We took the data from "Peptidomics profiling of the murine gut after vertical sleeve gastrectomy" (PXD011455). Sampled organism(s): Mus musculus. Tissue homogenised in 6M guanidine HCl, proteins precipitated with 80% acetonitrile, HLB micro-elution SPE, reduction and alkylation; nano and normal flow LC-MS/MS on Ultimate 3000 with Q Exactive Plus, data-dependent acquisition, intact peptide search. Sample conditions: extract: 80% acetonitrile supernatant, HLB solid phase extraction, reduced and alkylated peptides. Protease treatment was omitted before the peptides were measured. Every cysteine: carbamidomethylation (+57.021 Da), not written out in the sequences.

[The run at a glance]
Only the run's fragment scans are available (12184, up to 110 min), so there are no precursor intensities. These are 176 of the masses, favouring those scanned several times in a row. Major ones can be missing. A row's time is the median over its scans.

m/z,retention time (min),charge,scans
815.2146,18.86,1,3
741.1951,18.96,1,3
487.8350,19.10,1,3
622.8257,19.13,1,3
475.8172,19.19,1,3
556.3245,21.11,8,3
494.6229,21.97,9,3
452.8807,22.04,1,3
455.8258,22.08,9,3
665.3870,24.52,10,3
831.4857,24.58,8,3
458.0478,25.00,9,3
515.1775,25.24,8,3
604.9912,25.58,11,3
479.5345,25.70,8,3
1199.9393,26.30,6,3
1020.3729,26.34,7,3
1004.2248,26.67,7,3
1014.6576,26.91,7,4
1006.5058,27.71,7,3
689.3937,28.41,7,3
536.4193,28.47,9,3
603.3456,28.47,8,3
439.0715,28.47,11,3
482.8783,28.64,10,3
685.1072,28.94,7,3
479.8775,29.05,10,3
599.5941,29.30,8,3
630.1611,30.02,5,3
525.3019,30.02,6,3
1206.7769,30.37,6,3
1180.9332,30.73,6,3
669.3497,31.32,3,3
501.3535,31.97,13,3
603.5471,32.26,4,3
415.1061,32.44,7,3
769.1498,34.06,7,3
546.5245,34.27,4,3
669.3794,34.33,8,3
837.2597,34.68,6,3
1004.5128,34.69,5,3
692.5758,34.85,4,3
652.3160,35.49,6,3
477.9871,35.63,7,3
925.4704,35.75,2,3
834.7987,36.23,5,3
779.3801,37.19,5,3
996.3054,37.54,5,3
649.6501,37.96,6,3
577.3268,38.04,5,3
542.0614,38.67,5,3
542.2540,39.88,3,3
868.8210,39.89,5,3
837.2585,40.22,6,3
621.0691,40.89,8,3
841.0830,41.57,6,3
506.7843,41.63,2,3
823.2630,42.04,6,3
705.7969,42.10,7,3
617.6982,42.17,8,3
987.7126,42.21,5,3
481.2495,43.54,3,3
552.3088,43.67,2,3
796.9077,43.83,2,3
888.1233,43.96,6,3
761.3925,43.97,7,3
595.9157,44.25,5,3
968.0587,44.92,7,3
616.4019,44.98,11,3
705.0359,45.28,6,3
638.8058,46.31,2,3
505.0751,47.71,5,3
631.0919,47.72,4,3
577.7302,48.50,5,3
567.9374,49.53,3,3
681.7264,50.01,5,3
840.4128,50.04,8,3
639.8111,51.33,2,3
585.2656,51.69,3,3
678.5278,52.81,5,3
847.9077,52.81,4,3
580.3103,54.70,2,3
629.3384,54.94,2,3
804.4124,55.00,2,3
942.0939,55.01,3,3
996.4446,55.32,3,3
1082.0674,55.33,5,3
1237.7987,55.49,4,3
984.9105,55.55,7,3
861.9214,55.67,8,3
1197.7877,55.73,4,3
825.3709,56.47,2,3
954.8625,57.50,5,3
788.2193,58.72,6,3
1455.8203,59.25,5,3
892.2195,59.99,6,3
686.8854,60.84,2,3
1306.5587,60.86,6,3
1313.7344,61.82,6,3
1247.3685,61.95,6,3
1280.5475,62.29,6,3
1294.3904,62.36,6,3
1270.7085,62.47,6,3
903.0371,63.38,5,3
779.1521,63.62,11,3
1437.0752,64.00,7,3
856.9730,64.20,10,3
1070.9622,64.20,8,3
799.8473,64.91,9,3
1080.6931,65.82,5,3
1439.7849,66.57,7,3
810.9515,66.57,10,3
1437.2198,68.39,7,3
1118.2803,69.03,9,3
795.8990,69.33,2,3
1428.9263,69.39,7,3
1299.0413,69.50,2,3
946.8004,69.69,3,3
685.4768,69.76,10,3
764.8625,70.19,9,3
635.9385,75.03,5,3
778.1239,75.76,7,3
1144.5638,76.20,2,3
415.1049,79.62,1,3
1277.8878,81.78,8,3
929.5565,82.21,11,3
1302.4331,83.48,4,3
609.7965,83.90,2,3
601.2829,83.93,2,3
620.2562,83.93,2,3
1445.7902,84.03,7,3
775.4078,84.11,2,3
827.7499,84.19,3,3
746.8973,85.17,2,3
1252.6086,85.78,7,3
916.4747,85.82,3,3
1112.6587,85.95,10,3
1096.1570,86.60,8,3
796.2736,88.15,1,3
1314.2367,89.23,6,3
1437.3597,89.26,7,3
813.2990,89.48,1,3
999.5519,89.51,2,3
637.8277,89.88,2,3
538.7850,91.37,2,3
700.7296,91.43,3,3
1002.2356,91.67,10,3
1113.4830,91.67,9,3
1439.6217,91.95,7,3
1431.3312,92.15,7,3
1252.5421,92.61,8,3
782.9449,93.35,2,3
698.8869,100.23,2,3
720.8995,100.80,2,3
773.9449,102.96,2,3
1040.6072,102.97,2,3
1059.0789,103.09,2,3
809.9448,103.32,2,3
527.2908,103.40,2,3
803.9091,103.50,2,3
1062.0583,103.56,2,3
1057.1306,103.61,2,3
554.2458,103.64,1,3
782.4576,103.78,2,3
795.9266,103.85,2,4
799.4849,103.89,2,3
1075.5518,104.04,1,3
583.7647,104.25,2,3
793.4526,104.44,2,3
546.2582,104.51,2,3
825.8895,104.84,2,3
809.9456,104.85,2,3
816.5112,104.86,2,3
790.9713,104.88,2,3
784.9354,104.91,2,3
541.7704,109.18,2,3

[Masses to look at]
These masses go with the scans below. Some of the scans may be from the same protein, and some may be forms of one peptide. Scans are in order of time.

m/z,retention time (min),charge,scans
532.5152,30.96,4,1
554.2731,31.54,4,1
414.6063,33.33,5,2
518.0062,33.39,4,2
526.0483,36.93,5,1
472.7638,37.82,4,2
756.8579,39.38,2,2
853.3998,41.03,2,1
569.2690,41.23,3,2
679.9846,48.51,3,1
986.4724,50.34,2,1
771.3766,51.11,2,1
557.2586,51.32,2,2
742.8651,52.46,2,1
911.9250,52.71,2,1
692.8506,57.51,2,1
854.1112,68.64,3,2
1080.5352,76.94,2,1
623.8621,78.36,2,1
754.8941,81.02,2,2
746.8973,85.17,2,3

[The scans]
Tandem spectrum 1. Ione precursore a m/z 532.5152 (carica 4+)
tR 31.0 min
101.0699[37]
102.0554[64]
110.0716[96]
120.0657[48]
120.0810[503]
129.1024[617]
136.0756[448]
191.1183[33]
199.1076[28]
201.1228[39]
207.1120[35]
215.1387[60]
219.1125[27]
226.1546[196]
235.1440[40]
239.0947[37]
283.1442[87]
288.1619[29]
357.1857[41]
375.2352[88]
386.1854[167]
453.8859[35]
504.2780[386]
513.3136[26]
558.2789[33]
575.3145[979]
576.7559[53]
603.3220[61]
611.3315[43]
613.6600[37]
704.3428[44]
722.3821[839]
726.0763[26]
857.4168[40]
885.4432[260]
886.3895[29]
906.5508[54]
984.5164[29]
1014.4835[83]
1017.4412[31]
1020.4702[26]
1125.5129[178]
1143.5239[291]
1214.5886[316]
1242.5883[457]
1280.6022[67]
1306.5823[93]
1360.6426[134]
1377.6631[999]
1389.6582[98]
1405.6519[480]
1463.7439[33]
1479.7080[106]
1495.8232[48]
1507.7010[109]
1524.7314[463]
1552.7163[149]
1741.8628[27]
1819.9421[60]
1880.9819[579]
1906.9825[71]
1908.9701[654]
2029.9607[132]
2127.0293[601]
Peaks accounted for: a(11) (1377.6631) | y(5) (575.3145) | y(6) (722.3821) | parent (2127.0293) | immonium F (120.0810) | b(11) (1405.6519) | a(12) (1524.7314) | b(10) (1242.5883) | immonium Y (136.0756) | y(4) (504.2780) | b(9) (1143.5239) | y(7) (885.4432) | b(2) (226.1546) | b(9)-H2O (1125.5129) | b(3) (386.1854) | b(12) (1552.7163) | y(16) (2029.9607) | y(3) (375.2352) | b(8) (1014.4835) | y(1)-H2O (102.0554) | y(1) (120.0657) | b(5) (611.3315) | int. AER (357.1857) | y(2)-H2O (201.1228) | y(5)-NH3 (558.2789) | int. FA-CO (191.1183) | b(7) (886.3895) | y(5)^2+ (288.1619) | y(8) (984.5164) | y(14) (1741.8628) | int. FA (219.1125)
Likeliest peptide: PKCPKCDKEVYFAERVT (confidence 0.99)
Source protein: Cysteine-rich protein 1 (Crip1, P63254)

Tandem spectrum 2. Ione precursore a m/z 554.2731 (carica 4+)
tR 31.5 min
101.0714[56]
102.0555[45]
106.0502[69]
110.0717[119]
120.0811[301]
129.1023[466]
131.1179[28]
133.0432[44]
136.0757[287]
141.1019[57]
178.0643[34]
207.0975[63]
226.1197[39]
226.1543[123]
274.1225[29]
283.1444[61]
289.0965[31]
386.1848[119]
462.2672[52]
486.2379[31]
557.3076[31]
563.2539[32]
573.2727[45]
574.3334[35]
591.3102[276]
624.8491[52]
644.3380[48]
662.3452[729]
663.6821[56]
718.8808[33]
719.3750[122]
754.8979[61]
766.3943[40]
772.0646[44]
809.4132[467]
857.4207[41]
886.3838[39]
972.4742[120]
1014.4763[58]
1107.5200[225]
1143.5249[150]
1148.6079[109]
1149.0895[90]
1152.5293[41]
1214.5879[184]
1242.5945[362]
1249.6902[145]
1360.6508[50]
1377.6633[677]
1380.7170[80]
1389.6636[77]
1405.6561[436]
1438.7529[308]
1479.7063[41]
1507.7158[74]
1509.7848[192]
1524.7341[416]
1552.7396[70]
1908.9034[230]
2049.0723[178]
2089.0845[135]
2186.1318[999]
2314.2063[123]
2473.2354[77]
Against scan 1, this peptide measures about 87.03 Da heavier. Shared peaks include scan 1's b(2), b(3), b(7), b(8), b(9), b(10) and b(11). Moved by the same mass: scan 1's y(1) to 207.0975 (y(2) here), y(3) to 462.2672 (y(4) here), y(4) to 591.3102 (y(5) here), y(5) to 662.3452 (y(6) here), y(6) to 809.4132 (y(7) here).
Peaks accounted for: y(6) (662.3452) | a(11) (1377.6633) | y(7) (809.4132) | b(11) (1405.6561) | b(10) (1242.5945) | immonium F (120.0811) | immonium Y (136.0757) | y(5) (591.3102) | b(15) (1908.9034) | b(9) (1143.5249) | b(2) (226.1543) | y(8) (972.4742) | b(3) (386.1848) | y(1) (106.0502) | y(2) (207.0975) | b(8) (1014.4763) | y(4) (462.2672) | y(6)-H2O (644.3380) | immonium E (102.0555) | immonium C(cam) (133.0432) | y(14)-H2O^2+ (857.4207) | b(7) (886.3838)
Likeliest peptide: PKCPKCDKEVYFAERVTS (confidence 0.95)
Source protein: Cysteine-rich protein 1 (Crip1, P63254)

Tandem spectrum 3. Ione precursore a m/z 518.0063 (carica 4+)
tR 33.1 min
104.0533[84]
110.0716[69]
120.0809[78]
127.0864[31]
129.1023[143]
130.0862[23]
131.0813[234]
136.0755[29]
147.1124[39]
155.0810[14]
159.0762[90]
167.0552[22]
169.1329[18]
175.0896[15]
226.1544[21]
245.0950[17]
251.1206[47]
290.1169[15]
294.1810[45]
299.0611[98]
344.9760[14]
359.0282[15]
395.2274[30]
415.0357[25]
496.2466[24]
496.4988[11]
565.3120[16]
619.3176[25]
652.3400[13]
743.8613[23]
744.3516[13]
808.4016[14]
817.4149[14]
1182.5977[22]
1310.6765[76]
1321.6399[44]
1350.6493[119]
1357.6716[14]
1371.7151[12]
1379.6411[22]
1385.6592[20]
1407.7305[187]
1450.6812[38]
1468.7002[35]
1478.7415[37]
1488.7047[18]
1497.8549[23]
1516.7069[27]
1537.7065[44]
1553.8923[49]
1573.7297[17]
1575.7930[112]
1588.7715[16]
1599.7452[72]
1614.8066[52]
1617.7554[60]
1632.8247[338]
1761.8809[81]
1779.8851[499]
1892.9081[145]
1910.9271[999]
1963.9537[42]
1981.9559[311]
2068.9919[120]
Peaks accounted for: y(18) (1910.9271) | y(17) (1779.8851) | y(16) (1632.8247) | y(19) (1981.9559) | a(2) (131.0813) | y(18)-H2O (1892.9081) | y(1)-H2O (129.1023) | parent (2068.9919) | y(13) (1350.6493) | y(15) (1575.7930) | b(2) (159.0762) | immonium M (104.0533) | y(17)-H2O (1761.8809) | immonium F (120.0809) | immonium H (110.0716) | y(16)-H2O (1614.8066) | y(2) (294.1810) | b(16) (1537.7065) | b(14) (1321.6399) | y(19)-H2O (1963.9537) | y(1) (147.1124) | b(15) (1450.6812) | y(14) (1478.7415) | int. GP-CO (127.0864) | y(3) (395.2274) | y(5) (619.3176) | y(19)^4+ (496.2466) | y(1)-NH3 (130.0862) | int. PK (226.1544) | b(3) (290.1169) | y(16)-NH3^2+ (808.4016) | int. GP (155.0810) | y(19)^4+ 13C (496.4988)
Likeliest peptide: SAMFGPKGFGRGGAESHTFK (confidence 0.99)
Source protein: Cysteine-rich protein 1 (Crip1, P63254)

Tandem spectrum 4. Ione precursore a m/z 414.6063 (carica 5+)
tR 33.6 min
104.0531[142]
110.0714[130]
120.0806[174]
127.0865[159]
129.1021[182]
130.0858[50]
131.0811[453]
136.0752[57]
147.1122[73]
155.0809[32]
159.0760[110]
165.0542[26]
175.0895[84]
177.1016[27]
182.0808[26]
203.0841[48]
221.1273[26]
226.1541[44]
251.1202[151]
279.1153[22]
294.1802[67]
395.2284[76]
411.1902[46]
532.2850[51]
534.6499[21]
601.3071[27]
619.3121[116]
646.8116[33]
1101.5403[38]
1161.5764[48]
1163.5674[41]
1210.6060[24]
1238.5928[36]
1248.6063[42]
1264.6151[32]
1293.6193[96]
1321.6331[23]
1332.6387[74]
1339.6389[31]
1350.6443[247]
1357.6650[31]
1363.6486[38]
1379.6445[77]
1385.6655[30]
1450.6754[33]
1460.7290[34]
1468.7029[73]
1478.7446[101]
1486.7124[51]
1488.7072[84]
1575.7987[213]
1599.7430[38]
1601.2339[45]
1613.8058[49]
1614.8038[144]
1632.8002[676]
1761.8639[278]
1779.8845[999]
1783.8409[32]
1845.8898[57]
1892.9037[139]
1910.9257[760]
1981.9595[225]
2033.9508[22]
Same neutral mass as scan 3, in a different charge state. Recurring here: scan 3's y(5), y(13), y(14), y(15), y(16), y(17), y(18) and y(19).
Peaks accounted for: y(17) (1779.8845) | y(18) (1910.9257) | y(16) (1632.8002) | a(2) (131.0811) | y(17)-H2O (1761.8639) | y(13) (1350.6443) | y(19) (1981.9595) | y(15) (1575.7987) | y(1)-H2O (129.1021) | immonium F (120.0806) | int. GP-CO (127.0865) | int. MF-CO (251.1202) | y(16)-H2O (1614.8038) | immonium M (104.0531) | y(18)-H2O (1892.9037) | immonium H (110.0714) | y(5) (619.3121) | b(2) (159.0760) | y(14) (1478.7446) | y(12) (1293.6193) | int. AM-CO (175.0895) | y(3) (395.2284) | y(13)-H2O (1332.6387) | y(1) (147.1122) | y(2) (294.1802) | y(4) (532.2850) | y(1)-NH3 (130.0858) | int. AM (203.0841) | int. PK (226.1541) | y(14)-H2O (1460.7290) | b(15) (1450.6754) | int. GP (155.0809) | y(5)-H2O (601.3071) | b(14) (1321.6331) | int. MF (279.1153)
Likeliest peptide: SAMFGPKGFGRGGAESHTFK (confidence 0.99)
Source protein: Cysteine-rich protein 1 (Crip1, P63254)

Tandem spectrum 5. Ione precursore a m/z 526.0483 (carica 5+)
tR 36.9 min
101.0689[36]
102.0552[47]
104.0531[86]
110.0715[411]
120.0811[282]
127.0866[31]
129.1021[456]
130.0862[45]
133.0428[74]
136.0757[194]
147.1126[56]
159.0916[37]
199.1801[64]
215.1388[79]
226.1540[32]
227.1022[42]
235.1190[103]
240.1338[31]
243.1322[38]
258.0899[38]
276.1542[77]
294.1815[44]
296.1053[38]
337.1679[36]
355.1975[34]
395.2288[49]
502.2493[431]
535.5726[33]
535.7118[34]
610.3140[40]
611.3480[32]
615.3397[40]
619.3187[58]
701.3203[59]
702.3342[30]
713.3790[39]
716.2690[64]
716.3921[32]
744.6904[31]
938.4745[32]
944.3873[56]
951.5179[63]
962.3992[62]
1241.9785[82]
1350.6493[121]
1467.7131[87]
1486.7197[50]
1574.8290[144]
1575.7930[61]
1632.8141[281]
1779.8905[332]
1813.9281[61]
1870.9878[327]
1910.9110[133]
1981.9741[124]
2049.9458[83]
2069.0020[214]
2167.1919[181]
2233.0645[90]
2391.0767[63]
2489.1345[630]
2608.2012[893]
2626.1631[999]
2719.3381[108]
Relative to scan 3, the neutral mass is about 557.21 Da heavier. Shared peaks include scan 3's y(3), y(5), y(13), y(15), y(16), y(17), y(18) and y(19).
Peaks accounted for: y(23) (2489.1345) | y(1)-H2O (129.1021) | immonium H (110.0715) | y(17) (1779.8905) | immonium F (120.0811) | y(16) (1632.8141) | y(20) (2069.0020) | immonium Y (136.0757) | y(18) (1910.9110) | y(19) (1981.9741) | y(13) (1350.6493) | b(2) (235.1190) | immonium M (104.0531) | immonium C(cam) (133.0428) | y(15) (1575.7930) | y(5) (619.3187) | y(1) (147.1126) | y(3) (395.2288) | immonium E (102.0552) | y(1)-NH3 (130.0862) | y(2) (294.1815) | y(21)^3+ (744.6904)
Likeliest peptide: HPCYSAMFGPKGFGRGGAESHTFK (confidence 0.99)
Source protein: Cysteine-rich protein 1 (Crip1, P63254)

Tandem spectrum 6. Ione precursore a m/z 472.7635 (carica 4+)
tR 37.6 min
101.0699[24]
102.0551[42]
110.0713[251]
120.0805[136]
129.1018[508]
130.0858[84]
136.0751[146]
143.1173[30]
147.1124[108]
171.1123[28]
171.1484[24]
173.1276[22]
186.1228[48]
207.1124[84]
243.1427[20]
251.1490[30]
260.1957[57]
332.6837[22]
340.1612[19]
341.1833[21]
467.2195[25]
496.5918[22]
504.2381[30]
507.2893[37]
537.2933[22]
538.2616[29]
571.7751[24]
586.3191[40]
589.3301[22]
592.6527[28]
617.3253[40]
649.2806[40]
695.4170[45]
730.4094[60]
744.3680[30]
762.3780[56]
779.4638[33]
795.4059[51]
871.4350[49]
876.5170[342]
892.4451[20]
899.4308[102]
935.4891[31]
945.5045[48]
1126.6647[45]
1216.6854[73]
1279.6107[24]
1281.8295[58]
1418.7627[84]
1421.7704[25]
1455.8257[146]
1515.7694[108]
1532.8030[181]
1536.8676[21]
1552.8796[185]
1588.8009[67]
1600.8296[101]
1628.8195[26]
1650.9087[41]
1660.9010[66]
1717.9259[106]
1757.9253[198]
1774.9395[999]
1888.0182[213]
Peaks accounted for: y(15) (1774.9395) | y(1)-H2O (129.1018) | y(7) (876.5170) | immonium H (110.0713) | parent (1888.0182) | y(15)-NH3 (1757.9253) | y(12) (1532.8030) | immonium Y (136.0751) | y(1) (147.1124) | b(13) (1515.7694) | y(14) (1717.9259) | y(1)-NH3 (130.0858) | y(11) (1418.7627) | y(13) (1660.9010) | int. PDKYIL (730.4094) | y(2) (260.1957) | b(7) (762.3780) | int. GK (186.1228) | y(9) (1126.6647) | immonium E (102.0551) | int. PDKYI (617.3253) | y(8)^2+ (507.2893) | y(6) (779.4638) | b(7)-H2O (744.3680) | a(2) (143.1173) | int. LH (251.1490) | b(2) (171.1123) | b(14) (1628.8195) | int. PDK (341.1833) | int. KN (243.1427)
Likeliest peptide: LGGKNYELHPDKYILK (confidence 0.99)
Source protein: Cathepsin D (Ctsd, P18242)

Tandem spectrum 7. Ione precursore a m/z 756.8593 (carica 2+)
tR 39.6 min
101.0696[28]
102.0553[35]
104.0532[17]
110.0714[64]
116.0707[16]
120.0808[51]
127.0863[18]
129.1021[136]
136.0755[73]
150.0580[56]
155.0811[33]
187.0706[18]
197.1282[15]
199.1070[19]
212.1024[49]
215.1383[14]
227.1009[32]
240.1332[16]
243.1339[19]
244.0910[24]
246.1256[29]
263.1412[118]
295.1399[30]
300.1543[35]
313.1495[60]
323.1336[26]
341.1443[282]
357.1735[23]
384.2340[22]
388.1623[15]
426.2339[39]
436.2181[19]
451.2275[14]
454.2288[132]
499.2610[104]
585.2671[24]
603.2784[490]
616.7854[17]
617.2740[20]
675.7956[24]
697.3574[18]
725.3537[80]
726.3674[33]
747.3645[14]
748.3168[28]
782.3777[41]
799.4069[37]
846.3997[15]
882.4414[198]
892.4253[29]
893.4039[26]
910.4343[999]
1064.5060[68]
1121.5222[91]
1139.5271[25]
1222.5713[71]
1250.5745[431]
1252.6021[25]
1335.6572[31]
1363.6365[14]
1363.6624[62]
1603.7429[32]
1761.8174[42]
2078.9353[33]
Peaks accounted for: b(8) (910.4343) | y(6) (603.2784) | b(12) (1250.5745) | int. PGGE (341.1443) | a(8) (882.4414) | int. PGGEL (454.2288) | y(2) (263.1412) | b(4) (499.2610) | b(11) (1121.5222) | b(6) (725.3537) | a(12) (1222.5713) | b(10) (1064.5060) | b(13) (1363.6624) | y(1) (150.0580) | int. PGG (212.1024) | b(7) (782.3777) | int. GEL (300.1543) | immonium E (102.0553) | int. PG (155.0811) | int. PE (227.1009) | a(13) (1335.6572) | b(8)-H2O (892.4253) | immonium Q (101.0696) | b(8)-NH3 (893.4039) | y(6)-H2O (585.2671) | int. GGE (244.0910) | int. GGEL (357.1735) | b(3) (384.2340) | b(12)-NH3^2+ (617.2740) | int. EL (243.1339) | int. PE-CO (199.1070) | int. PG-CO (127.0863) | a(6) (697.3574) | int. EG (187.0706) | b(12)-H2O^2+ (616.7854) | immonium M (104.0532) | int. EL-CO (215.1383)
Likeliest peptide: LNRDPEGQPGGELM (confidence 0.99)
Source protein: Cathepsin D (Ctsd, P18242)

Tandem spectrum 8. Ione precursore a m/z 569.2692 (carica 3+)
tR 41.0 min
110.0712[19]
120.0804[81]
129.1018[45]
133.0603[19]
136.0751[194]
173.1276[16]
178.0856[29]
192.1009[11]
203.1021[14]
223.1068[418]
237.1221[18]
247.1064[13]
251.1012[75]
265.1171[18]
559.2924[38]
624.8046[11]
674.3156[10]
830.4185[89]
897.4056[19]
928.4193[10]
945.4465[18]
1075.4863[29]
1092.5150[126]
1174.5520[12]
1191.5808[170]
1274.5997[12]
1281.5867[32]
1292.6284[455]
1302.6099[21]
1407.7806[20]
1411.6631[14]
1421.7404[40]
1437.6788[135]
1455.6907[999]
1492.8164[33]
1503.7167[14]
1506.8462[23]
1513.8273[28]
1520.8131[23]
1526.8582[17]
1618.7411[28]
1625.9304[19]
Peaks accounted for: y(12) (1455.6907) | y(11) (1292.6284) | a(2) (223.1068) | immonium Y (136.0751) | y(10) (1191.5808) | y(12)-H2O (1437.6788) | y(9) (1092.5150) | y(7) (830.4185) | immonium F (120.0804) | b(2) (251.1012) | y(5) (559.2924) | y(9)-NH3 (1075.4863) | y(13) (1618.7411) | int. YT (265.1171) | y(8) (945.4465) | int. YT-CO (237.1221) | int. YT-H2O (247.1064) | y(10)-NH3 (1174.5520) | y(6) (674.3156) | y(8)-NH3 (928.4193)
Likeliest peptide: SYYTVFDRDNNRVG (confidence 0.99)
Source protein: Cathepsin D (Ctsd, P18242)

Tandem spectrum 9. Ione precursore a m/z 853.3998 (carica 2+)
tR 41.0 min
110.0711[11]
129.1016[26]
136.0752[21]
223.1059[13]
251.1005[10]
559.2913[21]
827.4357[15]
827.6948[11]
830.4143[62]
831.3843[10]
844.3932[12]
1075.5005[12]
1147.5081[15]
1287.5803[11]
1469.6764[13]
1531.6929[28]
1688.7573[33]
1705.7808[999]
The same neutral mass as scan 8, at another charge and at about the same time. The peaks in common include scan 8's b(2), y(5) and y(7).
Peaks accounted for: parent (1705.7808) | y(7) (830.4143) | b(12) (1531.6929) | y(5) (559.2913) | immonium Y (136.0752) | b(9) (1147.5081) | a(2) (223.1059) | parent-H2O^2+ (844.3932) | y(9)-NH3 (1075.5005) | b(2) (251.1005)
Likeliest peptide: SYYTVFDRDNNRVG (confidence 0.90)
Source protein: Cathepsin D (Ctsd, P18242)

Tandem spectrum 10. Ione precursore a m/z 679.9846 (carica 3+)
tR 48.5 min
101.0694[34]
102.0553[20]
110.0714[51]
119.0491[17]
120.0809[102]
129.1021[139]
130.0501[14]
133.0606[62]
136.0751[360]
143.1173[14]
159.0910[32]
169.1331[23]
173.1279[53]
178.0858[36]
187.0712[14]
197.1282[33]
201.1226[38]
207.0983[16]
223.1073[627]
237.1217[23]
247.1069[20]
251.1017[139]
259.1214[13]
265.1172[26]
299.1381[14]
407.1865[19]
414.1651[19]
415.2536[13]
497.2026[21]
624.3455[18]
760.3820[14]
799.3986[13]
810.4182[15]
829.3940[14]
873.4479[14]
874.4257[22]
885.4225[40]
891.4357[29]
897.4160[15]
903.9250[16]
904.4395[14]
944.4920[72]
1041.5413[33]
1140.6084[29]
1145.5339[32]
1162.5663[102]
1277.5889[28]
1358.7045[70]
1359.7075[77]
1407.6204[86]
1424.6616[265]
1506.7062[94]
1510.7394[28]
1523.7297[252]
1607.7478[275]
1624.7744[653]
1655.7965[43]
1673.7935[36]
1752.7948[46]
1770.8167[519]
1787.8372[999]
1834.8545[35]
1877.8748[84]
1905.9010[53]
Relative to scan 8, the neutral mass is about 332.15 Da heavier. Shared peaks include scan 8's b(2). Shifted by that mass: that scan's y(5) to 891.4357 (y(8) here), y(7) to 1162.5663 (y(10) here), y(8) to 1277.5889 (y(11) here), y(9) to 1424.6616 (y(12) here), y(10) to 1523.7297 (y(13) here).
Peaks accounted for: y(15) (1787.8372) | y(14) (1624.7744) | a(2) (223.1073) | y(15)-NH3 (1770.8167) | immonium Y (136.0751) | y(14)-NH3 (1607.7478) | y(12) (1424.6616) | y(13) (1523.7297) | b(2) (251.1017) | immonium F (120.0809) | y(10) (1162.5663) | y(13)-NH3 (1506.7062) | y(1) (133.0606) | int. TV-CO (173.1279) | y(15)-H2O^2+ (885.4225) | int. TV (201.1226) | b(15) (1834.8545) | y(10)-NH3 (1145.5339) | y(8) (891.4357) | y(11) (1277.5889) | int. YT (265.1172) | int. YT-CO (237.1217) | b(4)-H2O (497.2026) | int. YT-H2O (247.1069) | b(3) (414.1651) | y(2)-NH3 (187.0712)
Likeliest peptide: SYYTVFDRDNNRVGFAN (confidence 0.99)
Source protein: Cathepsin D (Ctsd, P18242)

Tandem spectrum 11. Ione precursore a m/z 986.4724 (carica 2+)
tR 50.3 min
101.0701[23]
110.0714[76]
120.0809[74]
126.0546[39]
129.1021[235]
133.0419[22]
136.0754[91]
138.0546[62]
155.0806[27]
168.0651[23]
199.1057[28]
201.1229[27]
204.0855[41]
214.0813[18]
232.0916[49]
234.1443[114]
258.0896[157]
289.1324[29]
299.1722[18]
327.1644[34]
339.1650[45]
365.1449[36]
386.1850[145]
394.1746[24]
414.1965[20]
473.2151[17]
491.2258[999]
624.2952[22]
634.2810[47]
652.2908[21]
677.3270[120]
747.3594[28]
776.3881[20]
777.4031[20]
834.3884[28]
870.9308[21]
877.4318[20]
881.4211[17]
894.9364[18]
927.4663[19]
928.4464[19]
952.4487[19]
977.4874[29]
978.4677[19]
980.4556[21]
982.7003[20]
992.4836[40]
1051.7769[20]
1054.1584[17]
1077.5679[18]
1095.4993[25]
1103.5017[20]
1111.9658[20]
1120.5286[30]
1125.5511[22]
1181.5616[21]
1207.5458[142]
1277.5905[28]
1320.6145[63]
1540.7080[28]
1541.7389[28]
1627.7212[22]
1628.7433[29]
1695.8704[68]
Peaks accounted for: y(4) (491.2258) | int. PC (258.0896) | int. PCK (386.1850) | y(11) (1207.5458) | y(6) (677.3270) | y(2) (234.1443) | immonium Y (136.0754) | b(3) (232.0916) | b(7)-H2O (634.2810) | y(9) (992.4836) | b(4)-H2O (327.1644) | y(10) (1120.5286) | int. CK (289.1324) | b(9)-H2O (834.3884) | b(8)-H2O (747.3594) | y(14) (1540.7080) | b(13)-H2O (1277.5905) | int. SL (201.1229) | b(11) (1095.4993) | y(3) (394.1746) | immonium Q (101.0701) | a(7) (624.2952) | immonium C(cam) (133.0419) | y(16)^2+ (870.9308) | b(7) (652.2908) | b(10) (980.4556) | y(7) (776.3881) | y(10)-NH3 (1103.5017) | b(5)-H2O (414.1965) | y(8) (877.4318) | b(3)-H2O (214.0813) | y(4)-H2O (473.2151)
Likeliest peptide: SGSLSGYLSQDTVSVPCKS (confidence 0.99)
Source protein: Cathepsin D (Ctsd, P18242)

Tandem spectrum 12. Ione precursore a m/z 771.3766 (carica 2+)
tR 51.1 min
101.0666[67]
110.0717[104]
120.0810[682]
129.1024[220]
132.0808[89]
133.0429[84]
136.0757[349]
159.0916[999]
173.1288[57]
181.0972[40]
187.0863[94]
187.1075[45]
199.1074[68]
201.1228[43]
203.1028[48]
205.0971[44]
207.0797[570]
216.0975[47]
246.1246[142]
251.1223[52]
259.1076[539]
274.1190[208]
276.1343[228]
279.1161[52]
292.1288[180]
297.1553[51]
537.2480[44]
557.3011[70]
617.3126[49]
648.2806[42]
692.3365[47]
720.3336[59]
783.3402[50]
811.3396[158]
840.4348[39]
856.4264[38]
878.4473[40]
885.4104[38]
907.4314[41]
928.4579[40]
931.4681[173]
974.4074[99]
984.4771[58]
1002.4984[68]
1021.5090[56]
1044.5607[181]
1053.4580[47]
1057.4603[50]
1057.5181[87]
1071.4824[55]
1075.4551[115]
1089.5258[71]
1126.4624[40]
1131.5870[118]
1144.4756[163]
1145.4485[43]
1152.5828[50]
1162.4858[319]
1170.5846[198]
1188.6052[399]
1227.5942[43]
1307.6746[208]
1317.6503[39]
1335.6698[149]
Peaks accounted for: immonium F (120.0810) | y(2) (207.0797) | b(12) (1188.6052) | a(13) (1307.6746) | int. SGF-H2O (274.1190) | y(11) (1170.5846) | b(10) (1044.5607) | int. SGF (292.1288) | b(9) (931.4681) | b(13) (1335.6698) | b(11) (1131.5870) | immonium C(cam) (133.0429) | b(6) (557.3011) | b(3)-H2O (297.1553) | b(2) (187.1075) | y(12) (1227.5942) | b(13)-H2O (1317.6503)
Likeliest peptide: VSQGGKTICLSGFMG (confidence 0.99)
Source protein: Cathepsin D (Ctsd, P18242)

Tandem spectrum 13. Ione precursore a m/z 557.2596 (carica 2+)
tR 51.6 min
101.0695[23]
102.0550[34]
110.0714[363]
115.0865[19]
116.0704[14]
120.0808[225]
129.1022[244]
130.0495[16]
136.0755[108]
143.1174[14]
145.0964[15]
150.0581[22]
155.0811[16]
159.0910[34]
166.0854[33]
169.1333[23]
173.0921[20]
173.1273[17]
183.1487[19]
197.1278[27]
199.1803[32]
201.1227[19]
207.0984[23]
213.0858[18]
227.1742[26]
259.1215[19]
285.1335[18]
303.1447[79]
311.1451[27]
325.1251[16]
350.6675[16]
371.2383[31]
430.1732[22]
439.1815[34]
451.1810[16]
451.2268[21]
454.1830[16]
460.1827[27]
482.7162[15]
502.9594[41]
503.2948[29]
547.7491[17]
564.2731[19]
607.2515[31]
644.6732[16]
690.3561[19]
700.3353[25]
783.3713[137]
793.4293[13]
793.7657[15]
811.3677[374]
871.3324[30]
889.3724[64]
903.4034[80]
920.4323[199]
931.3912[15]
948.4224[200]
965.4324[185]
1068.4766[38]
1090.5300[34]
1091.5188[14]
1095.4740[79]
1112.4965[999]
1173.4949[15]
Peaks accounted for: none made
Likeliest peptide: not identified

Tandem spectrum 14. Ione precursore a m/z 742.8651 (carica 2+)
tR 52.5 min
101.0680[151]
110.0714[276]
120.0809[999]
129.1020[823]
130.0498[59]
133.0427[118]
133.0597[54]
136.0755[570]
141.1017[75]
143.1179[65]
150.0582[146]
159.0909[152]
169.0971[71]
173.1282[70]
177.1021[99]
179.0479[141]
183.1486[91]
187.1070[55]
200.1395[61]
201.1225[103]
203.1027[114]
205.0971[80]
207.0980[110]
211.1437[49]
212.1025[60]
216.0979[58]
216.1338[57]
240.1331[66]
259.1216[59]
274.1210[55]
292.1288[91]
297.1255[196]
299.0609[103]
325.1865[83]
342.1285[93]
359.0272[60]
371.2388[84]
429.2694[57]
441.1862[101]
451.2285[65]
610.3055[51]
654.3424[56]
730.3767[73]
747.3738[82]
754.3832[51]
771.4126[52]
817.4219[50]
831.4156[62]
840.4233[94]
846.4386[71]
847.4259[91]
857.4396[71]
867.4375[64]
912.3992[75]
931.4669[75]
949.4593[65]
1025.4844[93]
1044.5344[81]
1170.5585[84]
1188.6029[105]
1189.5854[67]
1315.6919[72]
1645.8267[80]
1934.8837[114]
Compared with scan 12, the neutral mass is about 57.02 Da lighter. Shared peaks include scan 12's b(2), b(9) and b(12). Moved by the same mass: that scan's y(2) to 150.0582 (y(1) here), y(12) to 1170.5585 (y(11) here).
Peaks accounted for: immonium F (120.0809) | y(2) (297.1255) | y(1) (150.0582) | immonium C(cam) (133.0427) | b(12) (1188.6029) | y(4) (441.1862) | int. SGF (292.1288) | y(11) (1170.5585) | b(10) (1044.5344) | b(9) (931.4669) | b(2)-H2O (169.0971) | b(2) (187.1070)
Likeliest peptide: VSQGGKTICLSGFM (confidence 0.90)
Source protein: Cathepsin D (Ctsd, P18242)

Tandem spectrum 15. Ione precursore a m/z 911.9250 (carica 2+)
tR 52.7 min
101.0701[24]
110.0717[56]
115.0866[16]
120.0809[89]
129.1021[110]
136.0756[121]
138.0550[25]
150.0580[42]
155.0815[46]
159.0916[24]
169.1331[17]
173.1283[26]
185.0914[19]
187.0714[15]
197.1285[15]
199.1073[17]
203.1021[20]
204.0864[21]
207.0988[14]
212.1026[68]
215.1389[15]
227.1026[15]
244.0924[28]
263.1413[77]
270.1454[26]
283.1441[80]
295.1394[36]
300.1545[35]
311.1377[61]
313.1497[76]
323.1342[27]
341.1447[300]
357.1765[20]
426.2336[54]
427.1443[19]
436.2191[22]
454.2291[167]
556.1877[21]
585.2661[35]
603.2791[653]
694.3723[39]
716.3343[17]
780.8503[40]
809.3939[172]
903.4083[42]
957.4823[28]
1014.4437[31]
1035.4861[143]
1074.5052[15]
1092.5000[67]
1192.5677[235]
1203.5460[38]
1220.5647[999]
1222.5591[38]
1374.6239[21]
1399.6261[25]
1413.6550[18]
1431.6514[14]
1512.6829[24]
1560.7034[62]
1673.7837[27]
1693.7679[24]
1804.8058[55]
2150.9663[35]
Relative to scan 7, this peptide measures about 310.13 Da heavier. Recurring here: that scan's y(1), y(2) and y(6). Moved by the same mass: that scan's b(3) to 694.3723 (b(5) here), b(4) to 809.3939 (b(6) here), b(6) to 1035.4861 (b(8) here), b(7) to 1092.5000 (b(9) here), b(8) to 1220.5647 (b(10) here).
Peaks accounted for: b(10) (1220.5647) | y(6) (603.2791) | int. PGGE (341.1447) | a(10) (1192.5677) | b(6) (809.3939) | int. PGGEL (454.2291) | b(8) (1035.4861) | immonium Y (136.0756) | immonium F (120.0809) | a(2) (283.1441) | y(2) (263.1413) | int. PGG (212.1026) | b(9) (1092.5000) | b(14) (1560.7034) | b(2) (311.1377) | int. PG (155.0815) | parent-NH3^2+ (903.4083) | y(1) (150.0580) | b(14)^2+ (780.8503) | b(5) (694.3723) | b(10)-NH3 (1203.5460) | int. GEL (300.1545) | y(6)-H2O (585.2661) | y(10) (1014.4437) | int. GGE (244.0924) | b(15) (1673.7837) | y(13) (1399.6261) | immonium Q (101.0701) | y(14) (1512.6829) | b(12) (1374.6239) | int. GGEL (357.1765) | b(13)-H2O (1413.6550) | b(13)^2+ (716.3343) | int. PE-CO (199.1073) | int. EG (187.0714) | b(9)-H2O (1074.5052) | int. PE (227.1026) | b(13) (1431.6514)
Likeliest peptide: FYLNRDPEGQPGGELM (confidence 0.99)
Source protein: Cathepsin D (Ctsd, P18242)

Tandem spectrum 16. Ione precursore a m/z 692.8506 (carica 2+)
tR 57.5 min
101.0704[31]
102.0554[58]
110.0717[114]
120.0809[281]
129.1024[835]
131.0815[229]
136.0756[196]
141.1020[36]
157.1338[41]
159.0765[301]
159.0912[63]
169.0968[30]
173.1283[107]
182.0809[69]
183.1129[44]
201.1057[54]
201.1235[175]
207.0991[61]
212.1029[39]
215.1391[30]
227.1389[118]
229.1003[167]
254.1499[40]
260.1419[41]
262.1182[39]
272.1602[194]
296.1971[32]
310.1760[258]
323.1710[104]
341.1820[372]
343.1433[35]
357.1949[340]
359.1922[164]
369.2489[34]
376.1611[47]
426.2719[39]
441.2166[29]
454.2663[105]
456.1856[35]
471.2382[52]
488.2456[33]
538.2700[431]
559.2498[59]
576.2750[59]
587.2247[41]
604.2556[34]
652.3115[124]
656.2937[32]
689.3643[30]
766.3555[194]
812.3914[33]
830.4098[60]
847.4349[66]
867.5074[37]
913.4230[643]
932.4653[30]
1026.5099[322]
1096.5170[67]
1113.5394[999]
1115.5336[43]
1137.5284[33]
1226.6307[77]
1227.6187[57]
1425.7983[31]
Peaks accounted for: y(9) (1113.5394) | y(7) (913.4230) | y(4) (538.2700) | b(4)-H2O (341.1820) | int. PMK (357.1949) | y(8) (1026.5099) | b(2) (159.0765) | immonium F (120.0809) | y(2) (310.1760) | a(2) (131.0815) | immonium Y (136.0756) | b(3) (272.1602) | y(6) (766.3555) | int. IS (201.1235) | int. PM (229.1003) | b(4) (359.1922) | y(5) (652.3115) | int. IS-CO (173.1283) | b(5)-H2O (454.2663) | y(10) (1226.6307) | y(1) (182.0809) | y(9)-NH3 (1096.5170) | b(8) (847.4349) | b(8)-NH3 (830.4098) | int. PM-CO (201.1057) | int. NPMK (471.2382) | int. FNN (376.1611) | int. IS-H2O (183.1129) | int. MK (260.1419) | b(3)-H2O (254.1499) | int. NP (212.1029) | int. FN (262.1182) | int. NPM (343.1433) | y(3) (441.2166)
Likeliest peptide: SAISLFNNPMKY (confidence 0.99)
Source protein: Asporin (Aspn, Q99MQ4)

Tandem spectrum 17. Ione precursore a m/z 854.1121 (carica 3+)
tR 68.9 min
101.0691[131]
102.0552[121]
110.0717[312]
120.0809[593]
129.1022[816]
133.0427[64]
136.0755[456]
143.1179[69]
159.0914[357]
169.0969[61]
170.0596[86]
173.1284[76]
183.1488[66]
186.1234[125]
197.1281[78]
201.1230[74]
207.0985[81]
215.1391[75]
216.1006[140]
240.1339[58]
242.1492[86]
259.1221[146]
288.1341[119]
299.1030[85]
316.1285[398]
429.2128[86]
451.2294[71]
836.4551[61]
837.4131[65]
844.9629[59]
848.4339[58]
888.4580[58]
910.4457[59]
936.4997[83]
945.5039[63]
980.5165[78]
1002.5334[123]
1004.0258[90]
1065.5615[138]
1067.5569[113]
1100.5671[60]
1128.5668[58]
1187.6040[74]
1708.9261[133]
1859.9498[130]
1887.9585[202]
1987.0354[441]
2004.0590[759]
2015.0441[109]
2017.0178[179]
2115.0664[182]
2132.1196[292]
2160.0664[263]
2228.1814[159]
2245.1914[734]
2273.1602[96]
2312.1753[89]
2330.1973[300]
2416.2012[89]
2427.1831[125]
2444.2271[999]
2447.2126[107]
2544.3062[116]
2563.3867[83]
Peaks accounted for: b(21) (2444.2271) | y(18) (2004.0590) | y(20) (2245.1914) | immonium F (120.0809) | y(18)-NH3 (1987.0354) | b(2) (316.1285) | immonium W (159.0914) | b(20) (2330.1973) | y(19) (2132.1196) | b(18) (2160.0664) | y(20)-NH3 (2228.1814) | immonium Q (101.0691) | b(21)-NH3 (2427.1831) | immonium E (102.0552) | a(2) (288.1341) | b(19) (2273.1602) | b(20)-H2O (2312.1753) | b(3) (429.2128) | int. IQ (242.1492) | immonium C(cam) (133.0427) | int. PA (169.0969) | b(19)-NH3^2+ (1128.5668) | parent-NH3^3+ (848.4339)
Likeliest peptide: WEIQPATFRCVLGRMSVQLGNV-(amid) (confidence 0.85)
Source protein: Asporin (Aspn, Q99MQ4)

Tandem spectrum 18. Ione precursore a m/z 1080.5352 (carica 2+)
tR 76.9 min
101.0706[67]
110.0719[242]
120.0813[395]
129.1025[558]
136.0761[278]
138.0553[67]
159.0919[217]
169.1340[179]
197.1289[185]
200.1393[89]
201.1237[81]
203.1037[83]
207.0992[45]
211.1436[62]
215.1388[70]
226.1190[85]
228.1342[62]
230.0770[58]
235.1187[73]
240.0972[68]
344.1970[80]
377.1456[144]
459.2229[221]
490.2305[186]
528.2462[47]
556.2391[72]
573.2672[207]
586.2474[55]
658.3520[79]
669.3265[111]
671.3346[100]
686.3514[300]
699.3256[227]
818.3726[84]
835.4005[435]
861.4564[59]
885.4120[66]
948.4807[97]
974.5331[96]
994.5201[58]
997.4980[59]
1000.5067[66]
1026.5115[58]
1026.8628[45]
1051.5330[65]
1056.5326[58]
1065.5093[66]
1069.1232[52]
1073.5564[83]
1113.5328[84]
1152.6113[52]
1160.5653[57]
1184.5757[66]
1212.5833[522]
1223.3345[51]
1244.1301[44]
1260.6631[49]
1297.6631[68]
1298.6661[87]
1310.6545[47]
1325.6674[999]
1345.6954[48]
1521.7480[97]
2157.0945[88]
Peaks accounted for: b(12) (1325.6674) | b(11) (1212.5833) | y(7) (835.4005) | immonium F (120.0813) | int. PVFDNL (686.3514) | immonium Y (136.0761) | immonium H (110.0719) | b(6) (699.3256) | int. PVFD (459.2229) | int. PVFDN (573.2672) | int. FDNL (490.2305) | int. PV (197.1289) | int. PV-CO (169.1340) | int. FDN (377.1456) | a(6) (671.3346) | y(8) (948.4807) | int. NL-CO (200.1393) | a(12) 13C (1298.6661) | y(7)-NH3 (818.3726) | b(10) (1113.5328) | int. IS (201.1237) | int. PVF (344.1970) | int. PH (235.1187) | a(12) (1297.6631) | b(8) (885.4120) | int. NL (228.1342) | int. LP (211.1436) | b(18)-NH3^2+ (997.4980) | int. DN (230.0770) | b(5) (586.2474)
Likeliest peptide: MGYPHISVNNVLPVFDNLM (confidence 0.90)
Source protein: Cathepsin D (Ctsd, P18242)

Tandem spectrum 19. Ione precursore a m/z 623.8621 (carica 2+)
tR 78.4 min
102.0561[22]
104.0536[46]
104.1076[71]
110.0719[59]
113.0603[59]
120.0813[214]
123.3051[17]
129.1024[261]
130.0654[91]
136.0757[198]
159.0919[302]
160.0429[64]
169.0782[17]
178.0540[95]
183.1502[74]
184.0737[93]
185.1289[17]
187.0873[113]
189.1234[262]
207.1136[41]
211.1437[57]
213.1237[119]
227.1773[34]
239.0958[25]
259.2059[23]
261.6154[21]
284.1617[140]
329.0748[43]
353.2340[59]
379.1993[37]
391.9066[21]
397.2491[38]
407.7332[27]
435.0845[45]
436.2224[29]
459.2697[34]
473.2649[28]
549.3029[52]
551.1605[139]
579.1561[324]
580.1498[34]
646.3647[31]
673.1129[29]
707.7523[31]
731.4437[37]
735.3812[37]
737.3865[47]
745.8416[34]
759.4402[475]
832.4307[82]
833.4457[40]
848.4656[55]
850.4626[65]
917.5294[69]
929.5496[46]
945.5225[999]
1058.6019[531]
Peaks accounted for: b(9) (945.5225) | b(10) (1058.6019) | b(8) (759.4402) | immonium W (159.0919) | y(2) (189.1234) | a(2) (183.1502) | a(9) (917.5294) | b(2) (211.1437) | b(6) (549.3029) | int. PPPS (379.1993) | a(8) (731.4437) | int. IL (227.1773) | int. PPPSG (436.2224)
Likeliest peptide: IPPPSGPLWILG (confidence 0.99)
Source protein: Cathepsin D (Ctsd, P18242)

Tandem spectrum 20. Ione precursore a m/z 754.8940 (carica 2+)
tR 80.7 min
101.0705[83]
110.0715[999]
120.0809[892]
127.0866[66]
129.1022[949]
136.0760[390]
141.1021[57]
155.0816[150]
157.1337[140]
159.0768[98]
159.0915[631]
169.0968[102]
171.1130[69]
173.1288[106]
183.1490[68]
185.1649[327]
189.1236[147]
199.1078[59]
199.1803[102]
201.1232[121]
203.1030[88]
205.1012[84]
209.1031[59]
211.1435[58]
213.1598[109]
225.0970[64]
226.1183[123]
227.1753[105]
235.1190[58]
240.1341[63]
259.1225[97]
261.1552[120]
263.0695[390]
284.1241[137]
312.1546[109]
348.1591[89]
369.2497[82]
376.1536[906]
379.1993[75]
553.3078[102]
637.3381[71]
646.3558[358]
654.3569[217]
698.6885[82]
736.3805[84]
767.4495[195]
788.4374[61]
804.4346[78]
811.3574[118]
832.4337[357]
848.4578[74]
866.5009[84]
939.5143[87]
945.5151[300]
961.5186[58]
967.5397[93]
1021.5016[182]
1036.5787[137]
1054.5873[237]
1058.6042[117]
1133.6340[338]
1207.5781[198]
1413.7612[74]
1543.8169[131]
Compared with scan 19, this peptide measures about 262.06 Da heavier. The peaks in common include that scan's y(2). Moved by the same mass: scan 19's b(6) to 811.3574 (b(8) here), b(8) to 1021.5016 (b(10) here), b(9) to 1207.5781 (b(11) here).
Peaks accounted for: b(3) (376.1536) | immonium W (159.0915) | b(2) (263.0695) | y(11) (1133.6340) | b(11) (1207.5781) | b(10) (1021.5016) | y(2) (189.1236) | y(10) (1036.5787) | b(8) (811.3574) | b(3)-CH4SO (312.1546) | a(3) (348.1591) | int. PPPS (379.1993) | y(2)-H2O (171.1130)
Likeliest peptide: M(ox)DIPPPSGPLWILG (confidence 0.99)
Source protein: Cathepsin D (Ctsd, P18242)

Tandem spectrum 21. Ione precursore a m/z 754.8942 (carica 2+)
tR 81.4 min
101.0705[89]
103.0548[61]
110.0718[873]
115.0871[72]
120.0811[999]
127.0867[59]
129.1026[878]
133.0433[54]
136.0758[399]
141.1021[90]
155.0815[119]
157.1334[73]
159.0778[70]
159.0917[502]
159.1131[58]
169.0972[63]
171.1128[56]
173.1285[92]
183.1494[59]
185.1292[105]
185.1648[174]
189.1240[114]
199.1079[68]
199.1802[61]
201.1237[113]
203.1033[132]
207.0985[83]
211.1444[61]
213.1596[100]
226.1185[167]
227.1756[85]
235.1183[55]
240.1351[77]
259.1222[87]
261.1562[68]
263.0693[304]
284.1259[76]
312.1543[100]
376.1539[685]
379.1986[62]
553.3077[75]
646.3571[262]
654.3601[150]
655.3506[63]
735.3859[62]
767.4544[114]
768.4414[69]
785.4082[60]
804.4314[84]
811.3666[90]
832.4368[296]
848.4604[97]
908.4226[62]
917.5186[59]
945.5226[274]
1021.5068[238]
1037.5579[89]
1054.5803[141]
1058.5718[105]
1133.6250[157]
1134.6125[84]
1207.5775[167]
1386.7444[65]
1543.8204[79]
Same precursor as scan 20. The peaks in common include that scan's b(2), b(3), b(8), b(10), b(11), y(2) and y(11).
Peaks accounted for: b(3) (376.1539) | immonium W (159.0917) | b(2) (263.0693) | b(10) (1021.5068) | b(11) (1207.5775) | y(11) (1133.6250) | y(2) (189.1240) | b(3)-CH4SO (312.1543) | b(8) (811.3666) | b(9) (908.4226) | int. PPPS (379.1986) | y(2)-H2O (171.1128)
Likeliest peptide: M(ox)DIPPPSGPLWILG (confidence 0.99)
Source protein: Cathepsin D (Ctsd, P18242)

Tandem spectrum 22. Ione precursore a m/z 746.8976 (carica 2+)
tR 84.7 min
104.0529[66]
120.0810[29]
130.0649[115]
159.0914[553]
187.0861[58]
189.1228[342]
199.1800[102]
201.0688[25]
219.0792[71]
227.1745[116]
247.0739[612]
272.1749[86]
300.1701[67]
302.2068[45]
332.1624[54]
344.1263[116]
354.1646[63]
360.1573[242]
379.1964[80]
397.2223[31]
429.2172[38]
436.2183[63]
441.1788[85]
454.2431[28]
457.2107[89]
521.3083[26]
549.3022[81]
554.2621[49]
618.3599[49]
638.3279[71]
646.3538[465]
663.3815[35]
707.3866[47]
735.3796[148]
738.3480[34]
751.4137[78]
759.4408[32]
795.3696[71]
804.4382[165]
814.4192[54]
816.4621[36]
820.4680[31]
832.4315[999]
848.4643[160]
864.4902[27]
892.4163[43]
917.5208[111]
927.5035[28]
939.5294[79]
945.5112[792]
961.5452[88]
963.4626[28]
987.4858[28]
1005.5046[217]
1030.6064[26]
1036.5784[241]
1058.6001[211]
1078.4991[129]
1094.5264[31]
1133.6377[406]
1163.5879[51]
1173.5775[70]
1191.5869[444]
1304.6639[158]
Against scan 20, this peptide measures about 15.99 Da lighter. The peaks in common include that scan's y(2), y(10) and y(11). Moved by the same mass: that scan's b(2) to 247.0739, b(3) to 360.1573, b(8) to 795.3696, b(10) to 1005.5046, b(11) to 1191.5869.
Peaks accounted for: b(2) (247.0739) | immonium W (159.0914) | b(11) (1191.5869) | y(11) (1133.6377) | y(2) (189.1228) | b(3) (360.1573) | y(10) (1036.5784) | b(10) (1005.5046) | b(12) (1304.6639) | int. IL (227.1745) | int. IL-CO (199.1800) | b(4) (457.2107) | int. LW-CO (272.1749) | int. PPSGPL (549.3022) | int. PPPS (379.1964) | y(9) (939.5294) | int. PSGPLW (638.3279) | a(2) (219.0792) | b(8) (795.3696) | b(11)-H2O (1173.5775) | int. LW (300.1701) | immonium M (104.0529) | int. PPPSG (436.2183) | a(3) (332.1624) | a(11) (1163.5879) | b(5) (554.2621) | y(3) (302.2068) | b(9) (892.4163) | a(4) (429.2172) | b(7) (738.3480) | int. PLW (397.2223) | b(10)-H2O (987.4858) | int. GPLW (454.2431)
Likeliest peptide: MDIPPPSGPLWILG (confidence 0.99)
Source protein: Cathepsin D (Ctsd, P18242)

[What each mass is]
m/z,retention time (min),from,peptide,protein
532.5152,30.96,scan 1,PKCPKCDKEVYFAERVT,Crip1
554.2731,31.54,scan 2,PKCPKCDKEVYFAERVTS,Crip1
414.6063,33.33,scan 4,SAMFGPKGFGRGGAESHTFK,Crip1
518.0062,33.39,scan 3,SAMFGPKGFGRGGAESHTFK,Crip1
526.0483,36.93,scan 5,HPCYSAMFGPKGFGRGGAESHTFK,Crip1
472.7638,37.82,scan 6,LGGKNYELHPDKYILK,Ctsd
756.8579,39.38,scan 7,LNRDPEGQPGGELM,Ctsd
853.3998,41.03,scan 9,SYYTVFDRDNNRVG,Ctsd
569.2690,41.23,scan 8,SYYTVFDRDNNRVG,Ctsd
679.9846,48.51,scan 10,SYYTVFDRDNNRVGFAN,Ctsd
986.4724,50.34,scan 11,SGSLSGYLSQDTVSVPCKS,Ctsd
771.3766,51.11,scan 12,VSQGGKTICLSGFMG,Ctsd
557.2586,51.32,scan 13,no label,-
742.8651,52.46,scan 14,VSQGGKTICLSGFM,Ctsd
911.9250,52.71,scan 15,FYLNRDPEGQPGGELM,Ctsd
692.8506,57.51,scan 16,SAISLFNNPMKY,Aspn
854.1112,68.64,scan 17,WEIQPATFRCVLGRMSVQLGNV-(amid),Aspn
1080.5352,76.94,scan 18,MGYPHISVNNVLPVFDNLM,Ctsd
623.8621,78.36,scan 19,IPPPSGPLWILG,Ctsd
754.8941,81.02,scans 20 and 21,M(ox)DIPPPSGPLWILG,Ctsd
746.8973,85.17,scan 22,MDIPPPSGPLWILG,Ctsd

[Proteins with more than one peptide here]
- Scans 1, 2, 3, 4 and 5: 4 peptides of Cysteine-rich protein 1 (Crip1, P63254). These scans cover residues 2-19 and 54-77 of its 77 residues.
- Scans 6, 7, 8, 9, 10, 11, 12, 14, 15, 18, 19, 20, 21 and 22: 11 peptides of Cathepsin D (Ctsd, P18242). These scans cover residues 144-162, 199-217, 229-244, 340-384 and 390-406 of its 410 residues.
- Scans 16 and 17: 2 peptides of Asporin (Aspn, Q99MQ4). These scans cover residues 338-371 of its 373 residues.